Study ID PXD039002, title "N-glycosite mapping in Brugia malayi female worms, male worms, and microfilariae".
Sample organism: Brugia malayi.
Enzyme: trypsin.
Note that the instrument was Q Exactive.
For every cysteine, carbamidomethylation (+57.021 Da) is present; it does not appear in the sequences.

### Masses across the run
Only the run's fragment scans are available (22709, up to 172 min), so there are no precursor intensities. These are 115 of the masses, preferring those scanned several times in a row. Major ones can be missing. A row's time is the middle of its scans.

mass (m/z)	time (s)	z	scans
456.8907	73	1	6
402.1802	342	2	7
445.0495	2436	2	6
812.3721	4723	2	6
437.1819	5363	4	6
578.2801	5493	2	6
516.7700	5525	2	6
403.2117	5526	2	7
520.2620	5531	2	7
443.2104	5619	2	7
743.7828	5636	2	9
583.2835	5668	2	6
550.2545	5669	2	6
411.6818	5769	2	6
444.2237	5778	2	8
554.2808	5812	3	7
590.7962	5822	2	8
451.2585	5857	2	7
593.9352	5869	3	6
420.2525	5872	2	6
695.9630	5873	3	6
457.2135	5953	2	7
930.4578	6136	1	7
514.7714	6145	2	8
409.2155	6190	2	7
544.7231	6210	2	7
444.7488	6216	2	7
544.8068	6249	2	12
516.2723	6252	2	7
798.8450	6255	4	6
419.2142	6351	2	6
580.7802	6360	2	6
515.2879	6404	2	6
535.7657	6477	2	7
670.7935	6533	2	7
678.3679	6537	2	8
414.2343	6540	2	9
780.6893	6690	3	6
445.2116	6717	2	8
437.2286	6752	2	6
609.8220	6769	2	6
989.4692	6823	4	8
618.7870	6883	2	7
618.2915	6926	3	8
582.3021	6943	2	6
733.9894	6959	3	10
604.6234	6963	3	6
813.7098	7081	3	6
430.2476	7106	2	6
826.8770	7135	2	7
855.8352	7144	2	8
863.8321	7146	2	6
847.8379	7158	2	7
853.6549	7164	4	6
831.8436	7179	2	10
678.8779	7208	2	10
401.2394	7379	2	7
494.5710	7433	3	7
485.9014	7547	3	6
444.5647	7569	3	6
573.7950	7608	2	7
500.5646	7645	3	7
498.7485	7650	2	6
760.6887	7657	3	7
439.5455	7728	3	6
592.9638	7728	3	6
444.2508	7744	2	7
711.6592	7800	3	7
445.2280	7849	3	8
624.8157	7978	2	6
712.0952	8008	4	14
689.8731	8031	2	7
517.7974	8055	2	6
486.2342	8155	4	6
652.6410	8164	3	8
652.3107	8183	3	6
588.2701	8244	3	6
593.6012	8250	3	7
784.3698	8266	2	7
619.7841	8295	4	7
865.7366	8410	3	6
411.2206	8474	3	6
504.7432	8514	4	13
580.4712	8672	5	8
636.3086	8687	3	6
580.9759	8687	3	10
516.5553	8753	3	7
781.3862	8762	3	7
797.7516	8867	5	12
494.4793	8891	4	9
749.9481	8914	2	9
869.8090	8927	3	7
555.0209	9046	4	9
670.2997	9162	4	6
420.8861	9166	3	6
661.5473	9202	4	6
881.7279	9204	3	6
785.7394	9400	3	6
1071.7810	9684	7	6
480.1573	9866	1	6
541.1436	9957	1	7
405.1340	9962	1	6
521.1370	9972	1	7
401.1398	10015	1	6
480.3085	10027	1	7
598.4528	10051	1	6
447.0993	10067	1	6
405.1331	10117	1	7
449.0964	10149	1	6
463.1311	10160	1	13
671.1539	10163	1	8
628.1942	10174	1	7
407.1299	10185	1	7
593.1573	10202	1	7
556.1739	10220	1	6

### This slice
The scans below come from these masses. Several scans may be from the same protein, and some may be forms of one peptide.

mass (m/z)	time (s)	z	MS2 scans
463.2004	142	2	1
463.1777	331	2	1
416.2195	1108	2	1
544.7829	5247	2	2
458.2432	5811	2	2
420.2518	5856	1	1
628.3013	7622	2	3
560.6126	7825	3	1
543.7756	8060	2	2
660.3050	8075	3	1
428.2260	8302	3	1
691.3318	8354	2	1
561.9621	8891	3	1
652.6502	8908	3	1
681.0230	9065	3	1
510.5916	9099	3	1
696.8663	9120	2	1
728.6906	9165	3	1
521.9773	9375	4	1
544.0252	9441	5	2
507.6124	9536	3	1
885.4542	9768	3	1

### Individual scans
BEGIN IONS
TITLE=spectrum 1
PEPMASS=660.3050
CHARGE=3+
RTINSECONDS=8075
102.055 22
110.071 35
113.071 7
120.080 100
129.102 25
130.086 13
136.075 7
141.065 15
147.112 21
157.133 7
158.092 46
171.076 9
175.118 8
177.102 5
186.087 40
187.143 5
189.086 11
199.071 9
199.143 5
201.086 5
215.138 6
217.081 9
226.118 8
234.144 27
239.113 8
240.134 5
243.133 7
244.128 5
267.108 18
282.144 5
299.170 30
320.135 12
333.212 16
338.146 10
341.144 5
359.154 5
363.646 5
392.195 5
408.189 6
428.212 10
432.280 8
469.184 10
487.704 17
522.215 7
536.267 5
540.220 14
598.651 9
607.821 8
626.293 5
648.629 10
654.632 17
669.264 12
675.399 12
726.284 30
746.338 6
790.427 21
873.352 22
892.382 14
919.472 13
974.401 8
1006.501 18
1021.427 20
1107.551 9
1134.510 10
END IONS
Matched peaks: no assignments
Best candidate: not identified

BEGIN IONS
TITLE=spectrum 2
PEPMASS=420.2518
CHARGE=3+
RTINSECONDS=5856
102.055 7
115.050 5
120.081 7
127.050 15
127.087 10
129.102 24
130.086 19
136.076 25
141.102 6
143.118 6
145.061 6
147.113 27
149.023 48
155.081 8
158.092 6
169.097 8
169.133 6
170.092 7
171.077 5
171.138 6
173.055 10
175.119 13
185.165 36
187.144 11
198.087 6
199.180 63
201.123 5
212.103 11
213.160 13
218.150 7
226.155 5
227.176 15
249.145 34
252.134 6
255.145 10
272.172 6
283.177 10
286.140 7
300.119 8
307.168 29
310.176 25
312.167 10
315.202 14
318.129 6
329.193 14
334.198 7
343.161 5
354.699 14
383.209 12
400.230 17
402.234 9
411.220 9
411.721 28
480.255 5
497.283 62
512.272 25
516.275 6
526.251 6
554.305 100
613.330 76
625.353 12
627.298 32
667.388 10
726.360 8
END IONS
Matched peaks: no assignments
Best candidate: none found
Part of the spectrum fits: GDIGPAGPR [z=2] - b2 173.055, y1 175.119, y2 272.172, b3 286.140, y3 329.193, b4 343.161, y4 400.230, y5 497.283, y6 554.305, y7 667.388

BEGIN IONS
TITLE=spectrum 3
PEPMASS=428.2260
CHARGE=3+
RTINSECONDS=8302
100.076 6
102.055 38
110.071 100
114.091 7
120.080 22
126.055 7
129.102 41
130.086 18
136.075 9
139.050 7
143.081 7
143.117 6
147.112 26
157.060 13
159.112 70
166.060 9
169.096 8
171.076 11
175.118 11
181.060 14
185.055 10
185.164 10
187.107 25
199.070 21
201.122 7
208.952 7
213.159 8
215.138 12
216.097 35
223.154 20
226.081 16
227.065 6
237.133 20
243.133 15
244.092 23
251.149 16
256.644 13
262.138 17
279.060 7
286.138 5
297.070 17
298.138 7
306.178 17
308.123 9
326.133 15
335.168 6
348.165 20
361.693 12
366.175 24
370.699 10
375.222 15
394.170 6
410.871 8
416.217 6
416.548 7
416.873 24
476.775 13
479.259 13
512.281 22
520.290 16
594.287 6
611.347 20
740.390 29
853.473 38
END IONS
Matched peaks: [(147.112, "y1"), (262.138, "y2"), (375.222, "y3"), (512.281, "y4"), (256.644, "y4^2"), (611.347, "y5"), (306.178, "y5^2"), (740.390, "y6"), (370.699, "y6^2"), (853.473, "y7"), (476.775, "y8^2"), (520.290, "y9^2"), (244.092, "b2"), (129.102, "y1-H2O"), (130.086, "y1-NH3"), (361.693, "y6-H2O^2"), (226.081, "b2-H2O"), (227.065, "b2-NH3"), (216.097, "a2"), (159.112, "SV-CO internal"), (169.096, "SV-H2O internal"), (185.164, "VL-CO internal"), (187.107, "SV internal"), (213.159, "VL internal"), (215.138, "LE-CO internal"), (223.154, "HI-CO internal"), (237.133, "VH internal"), (243.133, "LE internal"), (251.149, "HI internal"), (348.165, "EVH-H2O internal"), (366.175, "EVH internal"), (479.259, "LEVH internal"), (102.055, "immonium E"), (110.071, "immonium H")]
Best candidate: NESVLEVHIDK (confident, 99%)
Protein: BMA-DNJ-12 (bma-dnj-12, A0A0K0JCH0)

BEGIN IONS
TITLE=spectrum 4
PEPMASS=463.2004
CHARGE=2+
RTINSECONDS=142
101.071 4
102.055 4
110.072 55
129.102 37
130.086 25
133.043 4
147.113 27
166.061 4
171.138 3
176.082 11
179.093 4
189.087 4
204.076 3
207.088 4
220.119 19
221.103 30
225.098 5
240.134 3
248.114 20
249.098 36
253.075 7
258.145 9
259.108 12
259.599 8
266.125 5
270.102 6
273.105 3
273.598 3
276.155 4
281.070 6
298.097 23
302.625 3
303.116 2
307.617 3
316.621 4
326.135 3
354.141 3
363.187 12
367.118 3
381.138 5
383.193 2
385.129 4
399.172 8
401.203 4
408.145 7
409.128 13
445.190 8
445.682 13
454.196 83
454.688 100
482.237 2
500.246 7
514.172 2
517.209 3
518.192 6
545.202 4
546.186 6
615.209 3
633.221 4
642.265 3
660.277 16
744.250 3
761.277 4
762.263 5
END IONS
Matched peaks: [(147.113, "y1"), (276.155, "y2"), (363.187, "y3"), (500.246, "y4"), (660.277, "y5"), (399.172, "y6^2"), (266.125, "b2"), (129.102, "y1-H2O"), (130.086, "y1-NH3"), (258.145, "y2-H2O"), (482.237, "y4-H2O"), (642.265, "y5-H2O"), (248.114, "b2-H2O"), (249.098, "b2-NH3"), (408.145, "b3-H2O"), (409.128, "b3-NH3"), (545.202, "b4-H2O"), (546.186, "b4-NH3"), (273.105, "b4-H2O^2"), (273.598, "b4-NH3^2"), (633.221, "b5-NH3"), (316.621, "b5-H2O^2"), (761.277, "b6-H2O"), (762.263, "b6-NH3"), (101.071, "a1"), (454.196, "parent-H2O^2"), (454.688, "parent-NH3^2"), (207.088, "HS-H2O internal"), (225.098, "HS internal"), (270.102, "HC-CO internal"), (298.097, "HC internal"), (354.141, "HSE internal"), (367.118, "CHS-H2O internal"), (385.129, "CHS internal"), (514.172, "CHSE internal"), (102.055, "immonium E"), (110.072, "immonium H"), (133.043, "immonium C(cam)")]
Best candidate: QHCHSEK (confident, 99%)
Protein: Uncharacterized protein (Bm1_46770, A8Q956)

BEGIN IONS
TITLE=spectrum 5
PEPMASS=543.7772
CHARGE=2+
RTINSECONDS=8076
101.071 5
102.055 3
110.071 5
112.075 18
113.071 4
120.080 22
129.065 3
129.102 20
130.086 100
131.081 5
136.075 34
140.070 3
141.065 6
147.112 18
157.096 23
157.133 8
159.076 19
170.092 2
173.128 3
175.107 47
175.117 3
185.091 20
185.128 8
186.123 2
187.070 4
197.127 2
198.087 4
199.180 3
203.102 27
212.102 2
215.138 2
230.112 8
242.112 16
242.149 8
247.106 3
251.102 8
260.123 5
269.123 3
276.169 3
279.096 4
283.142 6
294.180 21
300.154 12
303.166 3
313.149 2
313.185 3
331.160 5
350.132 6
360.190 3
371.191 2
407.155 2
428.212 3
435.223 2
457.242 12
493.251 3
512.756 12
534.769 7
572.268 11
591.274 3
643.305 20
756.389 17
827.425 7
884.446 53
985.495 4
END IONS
Matched peaks: [(147.112, "y1"), (294.180, "y2"), (457.242, "y3"), (572.268, "y4"), (643.305, "y5"), (756.389, "y6"), (827.425, "y7"), (884.446, "y8"), (985.495, "y9"), (493.251, "y9^2"), (203.102, "b2"), (260.123, "b3"), (331.160, "b4"), (129.102, "y1-H2O"), (130.086, "y1-NH3"), (276.169, "y2-H2O"), (185.091, "b2-H2O"), (242.112, "b3-H2O"), (313.149, "b4-H2O"), (175.107, "a2"), (303.166, "a4"), (534.769, "parent-H2O^2"), (101.071, "GA-CO internal"), (129.065, "GA internal"), (131.081, "TG-CO internal"), (141.065, "TG-H2O internal"), (157.133, "AL-CO internal"), (159.076, "TG internal"), (185.128, "AL internal"), (187.070, "AD internal"), (212.102, "TGA-H2O internal"), (230.112, "TGA internal"), (242.149, "GAL internal"), (251.102, "DY-CO internal"), (279.096, "DY internal"), (300.154, "LAD internal"), (313.185, "GALA internal"), (350.132, "ADY internal"), (371.191, "ALAD internal"), (120.080, "immonium F"), (136.075, "immonium Y")]
Best candidate: TTGALADYFK (confident, 99%)
Protein: Profilin (A0A5S6PF87)

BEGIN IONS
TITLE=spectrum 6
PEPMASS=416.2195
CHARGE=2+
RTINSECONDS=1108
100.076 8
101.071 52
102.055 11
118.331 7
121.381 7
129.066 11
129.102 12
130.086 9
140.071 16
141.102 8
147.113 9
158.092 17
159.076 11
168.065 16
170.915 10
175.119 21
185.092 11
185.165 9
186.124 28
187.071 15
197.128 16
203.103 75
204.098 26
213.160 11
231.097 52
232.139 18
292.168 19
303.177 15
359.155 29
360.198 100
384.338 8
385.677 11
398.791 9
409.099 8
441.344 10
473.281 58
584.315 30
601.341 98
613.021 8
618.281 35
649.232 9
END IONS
Matched peaks: [(175.119, "y1"), (232.139, "y2"), (303.177, "y3"), (360.198, "y4"), (473.281, "y5"), (601.341, "y6"), (231.097, "b2"), (359.155, "b3"), (158.092, "y1-NH3"), (584.315, "y6-NH3"), (203.103, "a2"), (129.066, "GA internal"), (101.071, "immonium Q"), (102.055, "immonium E")]
Best candidate: TEQLGAGR (confident, 99%)
Protein: DnaJ homolog dnj-20 (Bma-dnj-20, A0A4E9F807)

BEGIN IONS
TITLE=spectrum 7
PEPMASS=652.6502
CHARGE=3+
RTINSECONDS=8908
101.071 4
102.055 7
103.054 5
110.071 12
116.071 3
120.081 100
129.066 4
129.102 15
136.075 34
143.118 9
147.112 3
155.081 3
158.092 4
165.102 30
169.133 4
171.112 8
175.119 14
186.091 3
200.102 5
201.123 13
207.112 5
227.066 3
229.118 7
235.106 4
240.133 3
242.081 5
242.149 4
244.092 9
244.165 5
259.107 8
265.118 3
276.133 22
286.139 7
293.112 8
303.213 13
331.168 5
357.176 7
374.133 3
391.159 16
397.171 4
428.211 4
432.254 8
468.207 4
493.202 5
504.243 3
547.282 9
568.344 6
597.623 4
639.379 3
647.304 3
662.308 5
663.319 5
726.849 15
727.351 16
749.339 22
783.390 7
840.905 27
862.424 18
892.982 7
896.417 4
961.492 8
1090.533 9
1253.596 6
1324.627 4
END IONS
Matched peaks: [(175.119, "y1"), (303.213, "y2"), (432.254, "y3"), (547.282, "y4"), (662.308, "y5"), (749.339, "y6"), (862.424, "y7"), (961.492, "y8"), (1090.533, "y9"), (1253.596, "y10"), (1324.627, "y11"), (726.849, "y13^2"), (783.390, "y14^2"), (840.905, "y15^2"), (276.133, "b2"), (391.159, "b3"), (504.243, "b4"), (158.092, "y1-NH3"), (896.417, "y16-NH3^2"), (259.107, "b2-NH3"), (374.133, "b3-NH3"), (129.066, "GA internal"), (143.118, "IG-CO internal"), (171.112, "IG internal"), (200.102, "GAA internal"), (201.123, "LS internal"), (207.112, "AY-CO internal"), (229.118, "DI internal"), (235.106, "AY internal"), (242.149, "IGA internal"), (244.092, "QD internal"), (265.118, "YE-CO internal"), (286.139, "DIG internal"), (293.112, "YE internal"), (357.176, "QDI internal"), (101.071, "immonium Q"), (102.055, "immonium E"), (120.081, "immonium F"), (136.075, "immonium Y"), (727.351, "y13^2 isotope")]
Best candidate: FQDIGAAYEVLSDDEKR (confident, 99%)
Protein: DnaJ homolog dnj-20 (Bma-dnj-20, A0A4E9F807)

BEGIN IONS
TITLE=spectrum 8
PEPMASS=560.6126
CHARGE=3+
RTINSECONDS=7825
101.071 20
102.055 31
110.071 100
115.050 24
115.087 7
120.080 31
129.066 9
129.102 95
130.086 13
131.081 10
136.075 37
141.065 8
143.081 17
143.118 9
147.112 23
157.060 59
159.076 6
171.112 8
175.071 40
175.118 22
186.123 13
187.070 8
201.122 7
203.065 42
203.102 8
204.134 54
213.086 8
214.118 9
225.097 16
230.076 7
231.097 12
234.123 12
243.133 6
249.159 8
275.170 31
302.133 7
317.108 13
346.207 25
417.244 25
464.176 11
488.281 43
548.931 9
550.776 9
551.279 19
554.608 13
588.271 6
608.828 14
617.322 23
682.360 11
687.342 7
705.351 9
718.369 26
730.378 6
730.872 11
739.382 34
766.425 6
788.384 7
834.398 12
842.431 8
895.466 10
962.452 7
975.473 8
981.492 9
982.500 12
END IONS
Matched peaks: [(147.112, "y1"), (204.134, "y2"), (275.170, "y3"), (346.207, "y4"), (417.244, "y5"), (488.281, "y6"), (617.322, "y7"), (718.369, "y8"), (975.473, "y10"), (608.828, "y12^2"), (682.360, "y13^2"), (739.382, "y14^2"), (203.065, "b2"), (317.108, "b3"), (464.176, "b4"), (705.351, "b6"), (834.398, "b7"), (962.452, "b8"), (129.102, "y1-H2O"), (130.086, "y1-NH3"), (186.123, "y2-H2O"), (730.378, "y14-H2O^2"), (730.872, "y14-NH3^2"), (788.384, "y15-NH3^2"), (687.342, "b6-H2O"), (175.071, "a2"), (554.608, "parent-H2O^3"), (115.087, "AA-CO internal"), (129.066, "AG internal"), (143.081, "AA internal"), (203.102, "TE-CO internal"), (213.086, "TE-H2O internal"), (214.118, "AAA internal"), (230.076, "DN internal"), (231.097, "TE internal"), (243.133, "LE internal"), (302.133, "TEA internal"), (101.071, "immonium Q"), (102.055, "immonium E"), (120.080, "immonium F")]
Best candidate: SDNFKLEQTEAAAAGK (confident, 99%)
Protein: Profilin (A0A5S6PF87)

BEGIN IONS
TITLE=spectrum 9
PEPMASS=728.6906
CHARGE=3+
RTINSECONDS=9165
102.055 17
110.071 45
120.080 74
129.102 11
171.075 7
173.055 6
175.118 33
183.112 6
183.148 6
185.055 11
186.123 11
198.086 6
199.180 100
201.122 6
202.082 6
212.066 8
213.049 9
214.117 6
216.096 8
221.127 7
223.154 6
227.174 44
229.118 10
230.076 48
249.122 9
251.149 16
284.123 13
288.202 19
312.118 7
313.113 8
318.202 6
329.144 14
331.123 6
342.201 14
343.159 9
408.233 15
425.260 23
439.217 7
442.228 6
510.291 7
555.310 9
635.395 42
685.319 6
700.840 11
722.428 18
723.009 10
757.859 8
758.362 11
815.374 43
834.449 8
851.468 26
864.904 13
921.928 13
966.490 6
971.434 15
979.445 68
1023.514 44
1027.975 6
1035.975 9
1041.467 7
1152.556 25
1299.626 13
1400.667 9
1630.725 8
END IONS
Matched peaks: [(175.118, "y1"), (288.202, "y2"), (425.260, "y3"), (635.395, "y5"), (318.202, "y5^2"), (722.428, "y6"), (851.468, "y7"), (966.490, "y8"), (1023.514, "y9"), (1152.556, "y10"), (1299.626, "y11"), (1400.667, "y12"), (700.840, "y12^2"), (757.859, "y13^2"), (815.374, "y14^2"), (864.904, "y15^2"), (921.928, "y16^2"), (979.445, "y17^2"), (1035.975, "y18^2"), (227.174, "b2"), (342.201, "b3"), (555.310, "b5"), (408.233, "y3-NH3"), (834.449, "y7-NH3"), (439.217, "b4-NH3"), (199.180, "a2"), (723.009, "parent-NH3^3"), (173.055, "GD internal"), (186.123, "NV-CO internal"), (198.086, "NT-H2O internal"), (201.122, "LD-CO internal"), (202.082, "DN-CO internal"), (214.117, "NV internal"), (216.096, "NT internal"), (221.127, "TF-CO internal"), (223.154, "LH-CO internal"), (229.118, "LD internal"), (230.076, "DN internal"), (249.122, "TF internal"), (251.149, "LH internal"), (313.113, "DNT-H2O internal"), (329.144, "DNV internal"), (331.123, "DNT internal"), (343.159, "LDN internal"), (442.228, "LDNV internal"), (102.055, "immonium E"), (110.071, "immonium H"), (120.080, "immonium F"), (758.362, "y13^2 isotope")]
Best candidate: LLDNVDNTFEGDESPLHLR (confident, 99%)
Protein: BMA-ENT-7 (bma-ent-6, A0A0H5S352)

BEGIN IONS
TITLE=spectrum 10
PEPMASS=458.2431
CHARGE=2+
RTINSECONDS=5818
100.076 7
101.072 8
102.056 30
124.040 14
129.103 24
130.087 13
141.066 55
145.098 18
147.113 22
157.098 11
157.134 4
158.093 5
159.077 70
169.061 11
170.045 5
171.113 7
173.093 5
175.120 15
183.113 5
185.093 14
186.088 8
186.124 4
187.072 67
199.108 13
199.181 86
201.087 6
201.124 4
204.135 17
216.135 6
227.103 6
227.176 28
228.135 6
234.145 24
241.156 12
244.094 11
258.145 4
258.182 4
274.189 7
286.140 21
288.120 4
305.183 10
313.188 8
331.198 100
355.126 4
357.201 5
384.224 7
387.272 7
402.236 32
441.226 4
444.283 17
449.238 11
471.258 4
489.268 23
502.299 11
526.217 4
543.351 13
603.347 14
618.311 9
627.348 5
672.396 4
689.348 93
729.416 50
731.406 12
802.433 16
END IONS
Matched peaks: [(147.113, "y1"), (234.145, "y2"), (331.198, "y3"), (444.283, "y4"), (543.351, "y5"), (672.396, "y6"), (729.416, "y7"), (187.072, "b2"), (244.094, "b3"), (129.103, "y1-H2O"), (130.087, "y1-NH3"), (216.135, "y2-H2O"), (313.188, "y3-H2O"), (169.061, "b2-H2O"), (355.126, "b4-H2O"), (159.077, "a2"), (449.238, "parent-H2O^2"), (286.140, "GEV internal"), (102.056, "immonium E")]
Best candidate: GEGEVIPSK (confident, 99%)
Protein: BMA-DNJ-12 (bma-dnj-12, A0A0K0JCH0)
Likely also present: IIAESPTGK [z=2] - y2 204.135, b2 227.176, y3 305.183, y4 402.236, y5 489.268, y6 618.311, y7 689.348, y8 802.433

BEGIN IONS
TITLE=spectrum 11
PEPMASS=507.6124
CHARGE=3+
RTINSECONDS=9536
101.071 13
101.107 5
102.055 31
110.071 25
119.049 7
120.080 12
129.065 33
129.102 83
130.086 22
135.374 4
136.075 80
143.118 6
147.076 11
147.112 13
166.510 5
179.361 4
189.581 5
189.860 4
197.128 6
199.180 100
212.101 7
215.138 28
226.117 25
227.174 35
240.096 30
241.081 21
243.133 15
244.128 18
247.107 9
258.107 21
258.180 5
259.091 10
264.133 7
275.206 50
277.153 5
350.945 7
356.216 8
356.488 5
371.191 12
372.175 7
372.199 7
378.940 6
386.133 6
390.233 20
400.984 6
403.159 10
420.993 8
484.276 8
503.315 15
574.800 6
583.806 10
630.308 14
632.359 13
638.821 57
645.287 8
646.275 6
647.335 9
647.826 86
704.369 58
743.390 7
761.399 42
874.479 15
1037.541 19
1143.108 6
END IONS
Matched peaks: [(147.112, "y1"), (275.206, "y2"), (390.233, "y3"), (503.315, "y4"), (632.359, "y5"), (761.399, "y6"), (874.479, "y7"), (1037.541, "y8"), (647.826, "y10^2"), (704.369, "y11^2"), (227.174, "b2"), (356.216, "b3"), (484.276, "b4"), (647.335, "b5"), (129.102, "y1-H2O"), (130.086, "y1-NH3"), (258.180, "y2-NH3"), (372.199, "y6-H2O^2"), (638.821, "y10-H2O^2"), (630.308, "b5-NH3"), (743.390, "b6-NH3"), (199.180, "a2"), (215.138, "LE-CO internal"), (240.096, "EQ-H2O internal"), (241.081, "EE-H2O internal"), (243.133, "LE internal"), (244.128, "DK internal"), (258.107, "EQ internal"), (259.091, "EE internal"), (277.153, "YL internal"), (371.191, "LEQ internal"), (372.175, "LEE internal"), (101.071, "immonium Q"), (101.107, "immonium K"), (102.055, "immonium E"), (136.075, "immonium Y")]
Best candidate: LLEQYLEELDKK (confident, 99%)
Protein: Bm7628 (Bm7628, A0A0I9R350)

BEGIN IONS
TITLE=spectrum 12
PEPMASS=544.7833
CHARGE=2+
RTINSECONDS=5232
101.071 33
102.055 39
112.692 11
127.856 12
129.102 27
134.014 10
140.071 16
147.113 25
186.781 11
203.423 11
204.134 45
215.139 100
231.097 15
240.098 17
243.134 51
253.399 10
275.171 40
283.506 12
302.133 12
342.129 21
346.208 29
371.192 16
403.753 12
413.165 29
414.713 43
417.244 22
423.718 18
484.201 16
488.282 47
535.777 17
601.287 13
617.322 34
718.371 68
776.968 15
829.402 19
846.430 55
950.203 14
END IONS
Relative to scan 8, this peptide measures about 591.26 Da lighter. Shared peaks include that scan's y1, y2, y3, y4, y5, y6, y7 and y8. Moved by the same mass: scan 8's b7 to 243.134 (b2 here), b8 to 371.192 (b3 here).
Matched peaks: [(147.113, "y1"), (204.134, "y2"), (275.171, "y3"), (346.208, "y4"), (417.244, "y5"), (488.282, "y6"), (617.322, "y7"), (718.371, "y8"), (846.430, "y9"), (423.718, "y9^2"), (243.134, "b2"), (371.192, "b3"), (601.287, "b5"), (129.102, "y1-H2O"), (829.402, "y9-NH3"), (414.713, "y9-H2O^2"), (215.139, "a2"), (535.777, "parent-H2O^2"), (231.097, "TE internal"), (302.133, "TEA internal"), (101.071, "immonium Q"), (102.055, "immonium E")]
Best candidate: LEQTEAAAAGK (confident, 99%)
Protein: Profilin (A0A5S6PF87)

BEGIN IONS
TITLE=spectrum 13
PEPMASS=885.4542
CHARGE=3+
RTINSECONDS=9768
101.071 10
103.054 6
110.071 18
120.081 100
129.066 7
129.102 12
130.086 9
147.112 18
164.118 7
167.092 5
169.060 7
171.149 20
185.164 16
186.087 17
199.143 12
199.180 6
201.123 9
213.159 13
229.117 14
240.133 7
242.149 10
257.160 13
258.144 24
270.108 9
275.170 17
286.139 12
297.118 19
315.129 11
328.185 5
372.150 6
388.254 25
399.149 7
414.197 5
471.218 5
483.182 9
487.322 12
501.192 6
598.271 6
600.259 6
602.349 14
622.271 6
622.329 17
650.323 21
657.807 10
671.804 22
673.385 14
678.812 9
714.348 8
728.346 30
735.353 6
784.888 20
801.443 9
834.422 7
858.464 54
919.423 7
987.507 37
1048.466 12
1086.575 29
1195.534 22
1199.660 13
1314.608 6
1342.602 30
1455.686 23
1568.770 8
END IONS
Matched peaks: [(147.112, "y1"), (275.170, "y2"), (388.254, "y3"), (487.322, "y4"), (602.349, "y5"), (673.385, "y6"), (801.443, "y7"), (858.464, "y8"), (987.507, "y9"), (1086.575, "y10"), (1199.660, "y11"), (199.143, "b2"), (328.185, "b3"), (650.323, "b6"), (919.423, "b9"), (1048.466, "b10"), (1195.534, "b11"), (598.271, "b11^2"), (1342.602, "b12"), (671.804, "b12^2"), (1455.686, "b13"), (728.346, "b13^2"), (1568.770, "b14"), (784.888, "b14^2"), (834.422, "b15^2"), (129.102, "y1-H2O"), (130.086, "y1-NH3"), (257.160, "y2-H2O"), (258.144, "y2-NH3"), (171.149, "a2"), (622.329, "a6"), (1314.608, "a12"), (185.164, "IV-CO internal"), (186.087, "QG internal"), (201.123, "VE-CO internal"), (213.159, "IV internal"), (229.117, "VE internal"), (242.149, "LQ internal"), (270.108, "PGD internal"), (286.139, "VEG internal"), (297.118, "EQG-H2O internal"), (315.129, "EQG internal"), (372.150, "GQAD internal"), (399.149, "PGDE internal"), (414.197, "VEQG internal"), (101.071, "immonium Q"), (110.071, "immonium H"), (120.081, "immonium F")]
Best candidate: VVEQGHPGDEFFIIVEGQADVLQK (confident, 99%)
Protein: cAMP-dependent protein kinase regulatory subunit (Bma-kin-2, A0A0H5SCR0)

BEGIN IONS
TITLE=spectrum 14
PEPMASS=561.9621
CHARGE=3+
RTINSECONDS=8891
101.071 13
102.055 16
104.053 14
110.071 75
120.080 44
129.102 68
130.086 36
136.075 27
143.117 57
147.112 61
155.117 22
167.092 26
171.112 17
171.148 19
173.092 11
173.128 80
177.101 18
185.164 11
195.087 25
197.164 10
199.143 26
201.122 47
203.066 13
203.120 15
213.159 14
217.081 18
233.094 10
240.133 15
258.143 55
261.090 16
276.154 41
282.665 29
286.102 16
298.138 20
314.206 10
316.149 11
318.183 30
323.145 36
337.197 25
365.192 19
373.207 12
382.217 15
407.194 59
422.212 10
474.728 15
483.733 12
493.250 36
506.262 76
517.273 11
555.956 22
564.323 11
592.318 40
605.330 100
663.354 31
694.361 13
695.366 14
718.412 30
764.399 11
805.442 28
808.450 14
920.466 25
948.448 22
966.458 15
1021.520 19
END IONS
Matched peaks: [(147.112, "y1"), (276.154, "y2"), (407.194, "y3"), (506.262, "y4"), (605.330, "y5"), (718.412, "y6"), (805.442, "y7"), (920.466, "y8"), (1021.520, "y9"), (171.112, "b2"), (365.192, "b4"), (493.250, "b5"), (592.318, "b6"), (663.354, "b7"), (764.399, "b8"), (966.458, "b10"), (483.733, "b10^2"), (129.102, "y1-H2O"), (130.086, "y1-NH3"), (258.143, "y2-H2O"), (948.448, "b10-H2O"), (474.728, "b10-H2O^2"), (143.117, "a2"), (337.197, "a4"), (564.323, "a6"), (555.956, "parent-H2O^3"), (167.092, "GH-CO internal"), (171.148, "VV-CO internal"), (173.092, "AT internal"), (173.128, "SL-CO internal"), (185.164, "LV-CO internal"), (195.087, "GH internal"), (199.143, "VV internal"), (201.122, "SL internal"), (203.066, "DS internal"), (213.159, "LV internal"), (217.081, "TD internal"), (233.094, "ME-CO internal"), (261.090, "ME internal"), (298.138, "DSL-H2O internal"), (316.149, "DSL internal"), (323.145, "GHQ internal"), (422.212, "GHQV internal"), (101.071, "immonium Q"), (102.055, "immonium E"), (104.053, "immonium M"), (110.071, "immonium H")]
Best candidate: GLGHQVATDSLVVMEK (confident, 99%)
Protein: RNA-splicing ligase RtcB homolog (Bm1_49220, A8QC60)

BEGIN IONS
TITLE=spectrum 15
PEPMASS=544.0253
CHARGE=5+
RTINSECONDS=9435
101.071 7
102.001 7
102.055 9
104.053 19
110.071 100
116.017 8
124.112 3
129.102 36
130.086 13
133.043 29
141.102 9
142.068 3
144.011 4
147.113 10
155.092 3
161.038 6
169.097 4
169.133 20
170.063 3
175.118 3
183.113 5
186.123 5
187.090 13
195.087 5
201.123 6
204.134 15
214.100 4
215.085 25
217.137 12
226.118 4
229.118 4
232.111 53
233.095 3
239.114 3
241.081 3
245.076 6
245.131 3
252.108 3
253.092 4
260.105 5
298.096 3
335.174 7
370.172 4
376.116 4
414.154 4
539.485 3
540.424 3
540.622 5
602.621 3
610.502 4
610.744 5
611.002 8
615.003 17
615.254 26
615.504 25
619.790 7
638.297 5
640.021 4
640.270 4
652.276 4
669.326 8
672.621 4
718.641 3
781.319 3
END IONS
Matched peaks: [(147.113, "y1"), (204.134, "y2"), (335.174, "y3"), (652.276, "y6"), (781.319, "y7"), (672.621, "y19^3"), (260.105, "b2"), (129.102, "y1-H2O"), (130.086, "y1-NH3"), (186.123, "y2-H2O"), (133.043, "a1"), (232.111, "a2"), (540.424, "parent-H2O^5"), (540.622, "parent-NH3^5"), (195.087, "HG internal"), (239.114, "TH internal"), (245.076, "ED internal"), (252.108, "HGG internal"), (253.092, "DH internal"), (298.096, "CH internal"), (101.071, "immonium Q"), (102.055, "immonium E"), (104.053, "immonium M"), (110.071, "immonium H")]
Best candidate: CVGSCHGGSTGTHQEKDHEDAMMGK (fairly confident, 90%)
Protein: Uncharacterized protein (Bm1_46770, A8Q956)

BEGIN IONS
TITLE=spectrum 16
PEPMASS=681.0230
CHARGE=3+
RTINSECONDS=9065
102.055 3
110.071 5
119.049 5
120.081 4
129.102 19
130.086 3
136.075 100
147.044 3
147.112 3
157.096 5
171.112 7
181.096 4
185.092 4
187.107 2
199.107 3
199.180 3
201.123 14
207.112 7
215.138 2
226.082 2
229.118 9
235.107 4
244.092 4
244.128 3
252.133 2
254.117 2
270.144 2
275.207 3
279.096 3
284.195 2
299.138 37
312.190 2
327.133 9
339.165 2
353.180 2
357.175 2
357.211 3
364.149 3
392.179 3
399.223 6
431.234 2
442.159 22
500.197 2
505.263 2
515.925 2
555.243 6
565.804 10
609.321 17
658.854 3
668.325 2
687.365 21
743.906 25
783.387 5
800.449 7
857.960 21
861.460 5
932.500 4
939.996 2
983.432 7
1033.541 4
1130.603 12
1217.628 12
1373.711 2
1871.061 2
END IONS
Matched peaks: [(147.112, "y1"), (275.207, "y2"), (861.460, "y7"), (431.234, "y7^2"), (932.500, "y8"), (1033.541, "y9"), (1130.603, "y10"), (565.804, "y10^2"), (1217.628, "y11"), (609.321, "y11^2"), (658.854, "y12^2"), (1373.711, "y13"), (687.365, "y13^2"), (743.906, "y14^2"), (800.449, "y15^2"), (857.960, "y16^2"), (327.133, "b2"), (442.159, "b3"), (555.243, "b4"), (668.325, "b5"), (129.102, "y1-H2O"), (130.086, "y1-NH3"), (299.138, "a2"), (157.096, "GV internal"), (171.112, "LG internal"), (181.096, "PT-H2O internal"), (185.092, "SP internal"), (187.107, "VS internal"), (199.107, "PT internal"), (201.123, "DI-CO internal"), (226.082, "EN-H2O internal"), (229.118, "DI internal"), (244.092, "EN internal"), (244.128, "GVS internal"), (252.133, "PTA-H2O internal"), (270.144, "PTA internal"), (279.096, "YD internal"), (284.195, "ILG internal"), (339.165, "NEL-H2O internal"), (357.175, "NEL internal"), (357.211, "LGVS internal"), (392.179, "YDI internal"), (399.223, "DILG internal"), (505.263, "YDIL internal"), (102.055, "immonium E"), (136.075, "immonium Y")]
Best candidate: YYDILGVSPTATENELKK (confident, 99%)
Protein: BMA-DNJ-12 (bma-dnj-12, A0A0K0JCH0)

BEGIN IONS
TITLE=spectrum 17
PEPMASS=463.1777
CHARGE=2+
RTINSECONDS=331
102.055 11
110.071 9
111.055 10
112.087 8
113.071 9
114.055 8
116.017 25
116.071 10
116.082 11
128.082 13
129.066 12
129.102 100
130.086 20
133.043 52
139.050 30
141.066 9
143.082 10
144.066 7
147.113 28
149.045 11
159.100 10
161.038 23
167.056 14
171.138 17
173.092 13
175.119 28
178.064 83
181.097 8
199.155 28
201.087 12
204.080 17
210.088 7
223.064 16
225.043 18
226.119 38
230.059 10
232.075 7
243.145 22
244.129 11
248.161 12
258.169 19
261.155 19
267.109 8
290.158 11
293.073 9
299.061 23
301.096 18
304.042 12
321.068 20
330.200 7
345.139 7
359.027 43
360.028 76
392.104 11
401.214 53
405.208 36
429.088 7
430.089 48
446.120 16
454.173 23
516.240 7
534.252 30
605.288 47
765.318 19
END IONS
Matched peaks: [(147.113, "y1"), (261.155, "y2"), (405.208, "y4"), (534.252, "y5"), (605.288, "y6"), (765.318, "y7"), (321.068, "b2"), (392.104, "b3"), (129.102, "y1-H2O"), (130.086, "y1-NH3"), (243.145, "y2-H2O"), (244.129, "y2-NH3"), (516.240, "y5-H2O"), (133.043, "a1"), (293.073, "a2"), (454.173, "parent-H2O^2"), (345.139, "AEGS internal"), (102.055, "immonium E")]
Best candidate: CCAEGSNK (confident, 99%)
Protein: Uncharacterized protein (Bm1_46770, A8Q956)

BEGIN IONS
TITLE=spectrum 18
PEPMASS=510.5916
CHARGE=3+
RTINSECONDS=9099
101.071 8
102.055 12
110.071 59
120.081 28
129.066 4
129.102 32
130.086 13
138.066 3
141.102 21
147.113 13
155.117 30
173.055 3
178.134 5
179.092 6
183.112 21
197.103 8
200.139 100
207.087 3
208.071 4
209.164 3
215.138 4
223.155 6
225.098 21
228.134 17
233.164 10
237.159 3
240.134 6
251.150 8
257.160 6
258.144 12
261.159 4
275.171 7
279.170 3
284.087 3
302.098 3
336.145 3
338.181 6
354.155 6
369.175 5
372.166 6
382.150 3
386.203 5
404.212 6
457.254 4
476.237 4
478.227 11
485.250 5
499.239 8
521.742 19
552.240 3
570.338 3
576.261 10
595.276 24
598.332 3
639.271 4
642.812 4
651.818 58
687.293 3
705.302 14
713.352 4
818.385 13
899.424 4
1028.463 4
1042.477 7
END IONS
Matched peaks: [(147.113, "y1"), (275.171, "y2"), (404.212, "y3"), (576.261, "y5"), (705.302, "y6"), (818.385, "y7"), (478.227, "y8^2"), (1042.477, "y9"), (521.742, "y9^2"), (595.276, "y10^2"), (651.818, "y11^2"), (228.134, "b2"), (129.102, "y1-H2O"), (130.086, "y1-NH3"), (257.160, "y2-H2O"), (258.144, "y2-NH3"), (386.203, "y3-H2O"), (687.293, "y6-H2O"), (642.812, "y11-H2O^2"), (200.139, "a2"), (173.055, "GD internal"), (197.103, "SH-CO internal"), (207.087, "SH-H2O internal"), (223.155, "HL-CO internal"), (225.098, "SH internal"), (233.164, "LF-CO internal"), (251.150, "HL internal"), (261.159, "LF internal"), (284.087, "EGD-H2O internal"), (302.098, "EGD internal"), (338.181, "SHL internal"), (354.155, "FSH-H2O internal"), (372.166, "FSH internal"), (485.250, "LFSH internal"), (101.071, "immonium Q"), (102.055, "immonium E"), (110.071, "immonium H"), (120.081, "immonium F")]
Best candidate: NILFSHLEGDEQK (confident, 99%)
Protein: cAMP-dependent protein kinase regulatory subunit (Bma-kin-2, A0A0H5SCR0)

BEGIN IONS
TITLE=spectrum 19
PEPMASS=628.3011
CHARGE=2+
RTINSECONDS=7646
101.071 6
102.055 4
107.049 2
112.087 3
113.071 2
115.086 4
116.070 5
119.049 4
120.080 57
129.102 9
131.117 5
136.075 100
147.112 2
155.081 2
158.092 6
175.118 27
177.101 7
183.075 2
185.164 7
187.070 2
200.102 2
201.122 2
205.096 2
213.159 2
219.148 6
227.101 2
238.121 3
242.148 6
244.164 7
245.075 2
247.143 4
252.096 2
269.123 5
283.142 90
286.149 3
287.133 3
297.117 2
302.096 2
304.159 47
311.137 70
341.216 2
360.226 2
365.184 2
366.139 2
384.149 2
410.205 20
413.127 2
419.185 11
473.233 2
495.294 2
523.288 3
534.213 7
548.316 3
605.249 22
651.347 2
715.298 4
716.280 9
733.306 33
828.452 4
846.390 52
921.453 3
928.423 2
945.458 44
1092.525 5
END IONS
Matched peaks: [(175.118, "y1"), (304.159, "y2"), (419.185, "y3"), (534.213, "y4"), (605.249, "y5"), (733.306, "y6"), (846.390, "y7"), (945.458, "y8"), (473.233, "y8^2"), (1092.525, "y9"), (311.137, "b2"), (410.205, "b3"), (523.288, "b4"), (651.347, "b5"), (158.092, "y1-NH3"), (286.149, "y2-H2O"), (287.133, "y2-NH3"), (715.298, "y6-H2O"), (716.280, "y6-NH3"), (928.423, "y8-NH3"), (283.142, "a2"), (495.294, "a4"), (185.164, "VL-CO internal"), (187.070, "AD internal"), (200.102, "QA internal"), (213.159, "VL internal"), (219.148, "FV-CO internal"), (242.148, "LQ internal"), (245.075, "DE internal"), (247.143, "FV internal"), (302.096, "ADD internal"), (341.216, "VLQ internal"), (360.226, "FVL internal"), (101.071, "immonium Q"), (102.055, "immonium E"), (112.087, "immonium R-NH3"), (120.080, "immonium F"), (136.075, "immonium Y")]
Best candidate: YFVLQADDER (confident, 99%)
Protein: Profilin (A0A5S6PF87)

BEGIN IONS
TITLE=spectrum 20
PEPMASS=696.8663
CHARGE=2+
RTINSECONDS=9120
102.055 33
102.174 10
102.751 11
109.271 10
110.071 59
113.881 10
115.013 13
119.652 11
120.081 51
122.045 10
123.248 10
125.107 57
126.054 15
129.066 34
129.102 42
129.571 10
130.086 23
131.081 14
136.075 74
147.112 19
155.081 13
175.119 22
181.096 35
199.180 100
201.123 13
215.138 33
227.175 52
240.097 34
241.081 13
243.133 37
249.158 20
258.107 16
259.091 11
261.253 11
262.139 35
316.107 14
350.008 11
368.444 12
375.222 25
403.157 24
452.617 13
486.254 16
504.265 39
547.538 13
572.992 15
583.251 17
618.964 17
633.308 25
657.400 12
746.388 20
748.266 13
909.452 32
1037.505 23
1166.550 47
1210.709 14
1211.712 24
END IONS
Compared with scan 11, the neutral mass is about 128.10 Da lighter. The peaks in common include scan 11's b2 and y1. Moved by the same mass: that scan's y3 to 262.139 (y2 here), y4 to 375.222 (y3 here), y5 to 504.265 (y4 here), y6 to 633.308 (y5 here), y7 to 746.388 (y6 here).
Matched peaks: [(147.112, "y1"), (262.139, "y2"), (375.222, "y3"), (504.265, "y4"), (633.308, "y5"), (746.388, "y6"), (909.452, "y7"), (1037.505, "y8"), (1166.550, "y9"), (227.175, "b2"), (129.102, "y1-H2O"), (130.086, "y1-NH3"), (486.254, "y4-H2O"), (199.180, "a2"), (102.055, "immonium E"), (136.075, "immonium Y")]
Best candidate: LLEQYLEELDK (confident, 99%)
Protein: Bm7628 (Bm7628, A0A0I9R350)

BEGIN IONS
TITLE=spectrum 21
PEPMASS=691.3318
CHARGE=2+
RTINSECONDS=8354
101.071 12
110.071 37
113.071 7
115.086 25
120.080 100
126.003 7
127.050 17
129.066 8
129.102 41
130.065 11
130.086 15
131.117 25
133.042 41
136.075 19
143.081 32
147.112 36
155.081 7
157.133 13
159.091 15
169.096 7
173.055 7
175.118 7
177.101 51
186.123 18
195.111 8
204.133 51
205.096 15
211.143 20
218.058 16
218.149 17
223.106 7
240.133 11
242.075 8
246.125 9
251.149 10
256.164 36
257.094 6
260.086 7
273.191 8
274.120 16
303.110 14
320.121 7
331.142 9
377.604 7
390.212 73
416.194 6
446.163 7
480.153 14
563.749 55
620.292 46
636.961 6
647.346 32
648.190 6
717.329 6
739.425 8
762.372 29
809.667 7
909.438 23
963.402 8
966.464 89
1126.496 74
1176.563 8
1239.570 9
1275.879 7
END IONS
Matched peaks: [(147.112, "y1"), (204.133, "y2"), (390.212, "y3"), (647.346, "y6"), (762.372, "y7"), (909.438, "y8"), (966.464, "y9"), (1126.496, "y10"), (563.749, "y10^2"), (1239.570, "y11"), (143.081, "b2"), (256.164, "b3"), (416.194, "b4"), (129.102, "y1-H2O"), (130.086, "y1-NH3"), (186.123, "y2-H2O"), (115.086, "a2"), (173.055, "DG internal"), (177.101, "GF-CO internal"), (205.096, "GF internal"), (218.058, "CG internal"), (242.075, "DGS-H2O internal"), (246.125, "IC-CO internal"), (260.086, "DGS internal"), (274.120, "IC internal"), (320.121, "GFD internal"), (331.142, "ICG internal"), (480.153, "CGFD internal"), (120.080, "immonium F"), (133.042, "immonium C(cam)"), (159.091, "immonium W")]
Best candidate: AAICGFDGSIWGK (confident, 99%)
Protein: Profilin (A0A5S6PF87)

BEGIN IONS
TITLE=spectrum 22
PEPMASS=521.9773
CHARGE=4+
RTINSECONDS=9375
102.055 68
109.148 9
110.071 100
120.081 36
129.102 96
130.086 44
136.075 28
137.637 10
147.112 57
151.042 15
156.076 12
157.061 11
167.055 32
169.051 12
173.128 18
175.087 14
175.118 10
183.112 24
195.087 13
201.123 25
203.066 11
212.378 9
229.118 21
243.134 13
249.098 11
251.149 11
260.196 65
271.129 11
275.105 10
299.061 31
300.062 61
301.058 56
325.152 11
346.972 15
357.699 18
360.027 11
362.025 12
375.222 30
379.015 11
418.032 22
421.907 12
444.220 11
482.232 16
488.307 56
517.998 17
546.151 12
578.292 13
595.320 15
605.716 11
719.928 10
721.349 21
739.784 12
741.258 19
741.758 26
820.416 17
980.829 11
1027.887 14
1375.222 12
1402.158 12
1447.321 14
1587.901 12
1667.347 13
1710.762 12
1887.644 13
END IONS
Matched peaks: no assignments
Best candidate: unknown

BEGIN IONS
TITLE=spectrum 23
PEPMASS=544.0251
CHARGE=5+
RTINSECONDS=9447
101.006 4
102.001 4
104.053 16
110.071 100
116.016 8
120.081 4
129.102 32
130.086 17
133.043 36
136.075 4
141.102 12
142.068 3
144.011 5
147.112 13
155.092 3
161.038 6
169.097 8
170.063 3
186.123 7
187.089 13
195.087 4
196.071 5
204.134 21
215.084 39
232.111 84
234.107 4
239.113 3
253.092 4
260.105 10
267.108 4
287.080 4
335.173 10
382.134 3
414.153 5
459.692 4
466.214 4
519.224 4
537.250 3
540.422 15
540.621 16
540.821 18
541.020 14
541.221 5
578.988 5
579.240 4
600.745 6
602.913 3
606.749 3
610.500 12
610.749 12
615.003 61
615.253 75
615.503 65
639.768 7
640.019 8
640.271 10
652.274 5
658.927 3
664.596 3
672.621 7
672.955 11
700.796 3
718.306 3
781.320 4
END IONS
Same precursor as scan 15 and at about the same time. Recurring here: that scan's b2, y1, y2, y3, y6, y7 and y19^3.
Matched peaks: [(147.112, "y1"), (204.134, "y2"), (335.173, "y3"), (466.214, "y4"), (537.250, "y5"), (652.274, "y6"), (781.320, "y7"), (459.692, "y8^2"), (519.224, "y13^3"), (672.621, "y19^3"), (718.306, "y20^3"), (260.105, "b2"), (129.102, "y1-H2O"), (130.086, "y1-NH3"), (186.123, "y2-H2O"), (700.796, "y12-H2O^2"), (133.043, "a1"), (232.111, "a2"), (540.422, "parent-H2O^5"), (540.621, "parent-NH3^5"), (195.087, "HG internal"), (239.113, "TH internal"), (253.092, "DH internal"), (267.108, "HE internal"), (382.134, "DHE internal"), (104.053, "immonium M"), (110.071, "immonium H"), (540.821, "parent-NH3^5 isotope"), (541.020, "parent-NH3^5 2nd isotope"), (541.221, "parent-NH3^5 3rd isotope"), (672.955, "y19^3 isotope")]
Best candidate: CVGSCHGGSTGTHQEKDHEDAMMGK (confident, 99%)
Protein: Uncharacterized protein (Bm1_46770, A8Q956)

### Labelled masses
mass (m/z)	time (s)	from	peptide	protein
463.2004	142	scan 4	QHCHSEK	Uncharacterized protein (A8Q956)
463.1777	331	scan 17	CCAEGSNK	Uncharacterized protein (A8Q956)
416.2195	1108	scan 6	TEQLGAGR	Bma-dnj-20
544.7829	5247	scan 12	LEQTEAAAAGK	Profilin (A0A5S6PF87)
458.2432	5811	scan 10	GEGEVIPSK	bma-dnj-12
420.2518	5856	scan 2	unknown	-
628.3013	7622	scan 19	YFVLQADDER	Profilin (A0A5S6PF87)
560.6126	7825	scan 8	SDNFKLEQTEAAAAGK	Profilin (A0A5S6PF87)
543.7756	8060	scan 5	TTGALADYFK	Profilin (A0A5S6PF87)
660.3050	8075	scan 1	unknown	-
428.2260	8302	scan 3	NESVLEVHIDK	bma-dnj-12
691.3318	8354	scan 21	AAICGFDGSIWGK	Profilin (A0A5S6PF87)
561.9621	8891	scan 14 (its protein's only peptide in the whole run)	GLGHQVATDSLVVMEK	Bm1_49220 (rests on one peptide)
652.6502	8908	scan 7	FQDIGAAYEVLSDDEKR	Bma-dnj-20
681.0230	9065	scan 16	YYDILGVSPTATENELKK	bma-dnj-12
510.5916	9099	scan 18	NILFSHLEGDEQK	Bma-kin-2
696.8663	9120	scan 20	LLEQYLEELDK	Bm7628 (A0A0I9R350)
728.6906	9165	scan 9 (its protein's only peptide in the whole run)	LLDNVDNTFEGDESPLHLR	bma-ent-6 (rests on one peptide)
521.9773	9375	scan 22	unknown	-
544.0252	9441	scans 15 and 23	CVGSCHGGSTGTHQEKDHEDAMMGK	Uncharacterized protein (A8Q956)
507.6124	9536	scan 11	LLEQYLEELDKK	Bm7628 (A0A0I9R350)
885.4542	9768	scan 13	VVEQGHPGDEFFIIVEGQADVLQK	Bma-kin-2

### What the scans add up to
- Scans 3, 10 and 16: 3 peptides of BMA-DNJ-12 (bma-dnj-12, A0A0K0JCH0). These scans cover residues 7-24, 184-192 and 206-216 of its 390 residues.
- Scans 4, 15, 17 and 23: 3 peptides of Uncharacterized protein (Bm1_46770, A8Q956). These scans cover residues 29-68 of its 68 residues.
- Scans 5, 8, 12, 19 and 21: 5 peptides of Profilin (A0A5S6PF87). These scans cover residues 20-48, 68-77 and 113-122 of its 174 residues.
- Scans 6 and 7: 2 peptides of DnaJ homolog dnj-20 (Bma-dnj-20, A0A4E9F807). These scans cover residues 66-82 and 174-181 of its 356 residues.
- Scans 11 and 20: 2 peptides of Bm7628 (Bm7628, A0A0I9R350). These scans cover residues 1131-1142 of its 1158 residues.
- Scans 13 and 18: 2 peptides of cAMP-dependent protein kinase regulatory subunit (Bma-kin-2, A0A0H5SCR0). These scans cover residues 140-152 and 288-311 of its 387 residues.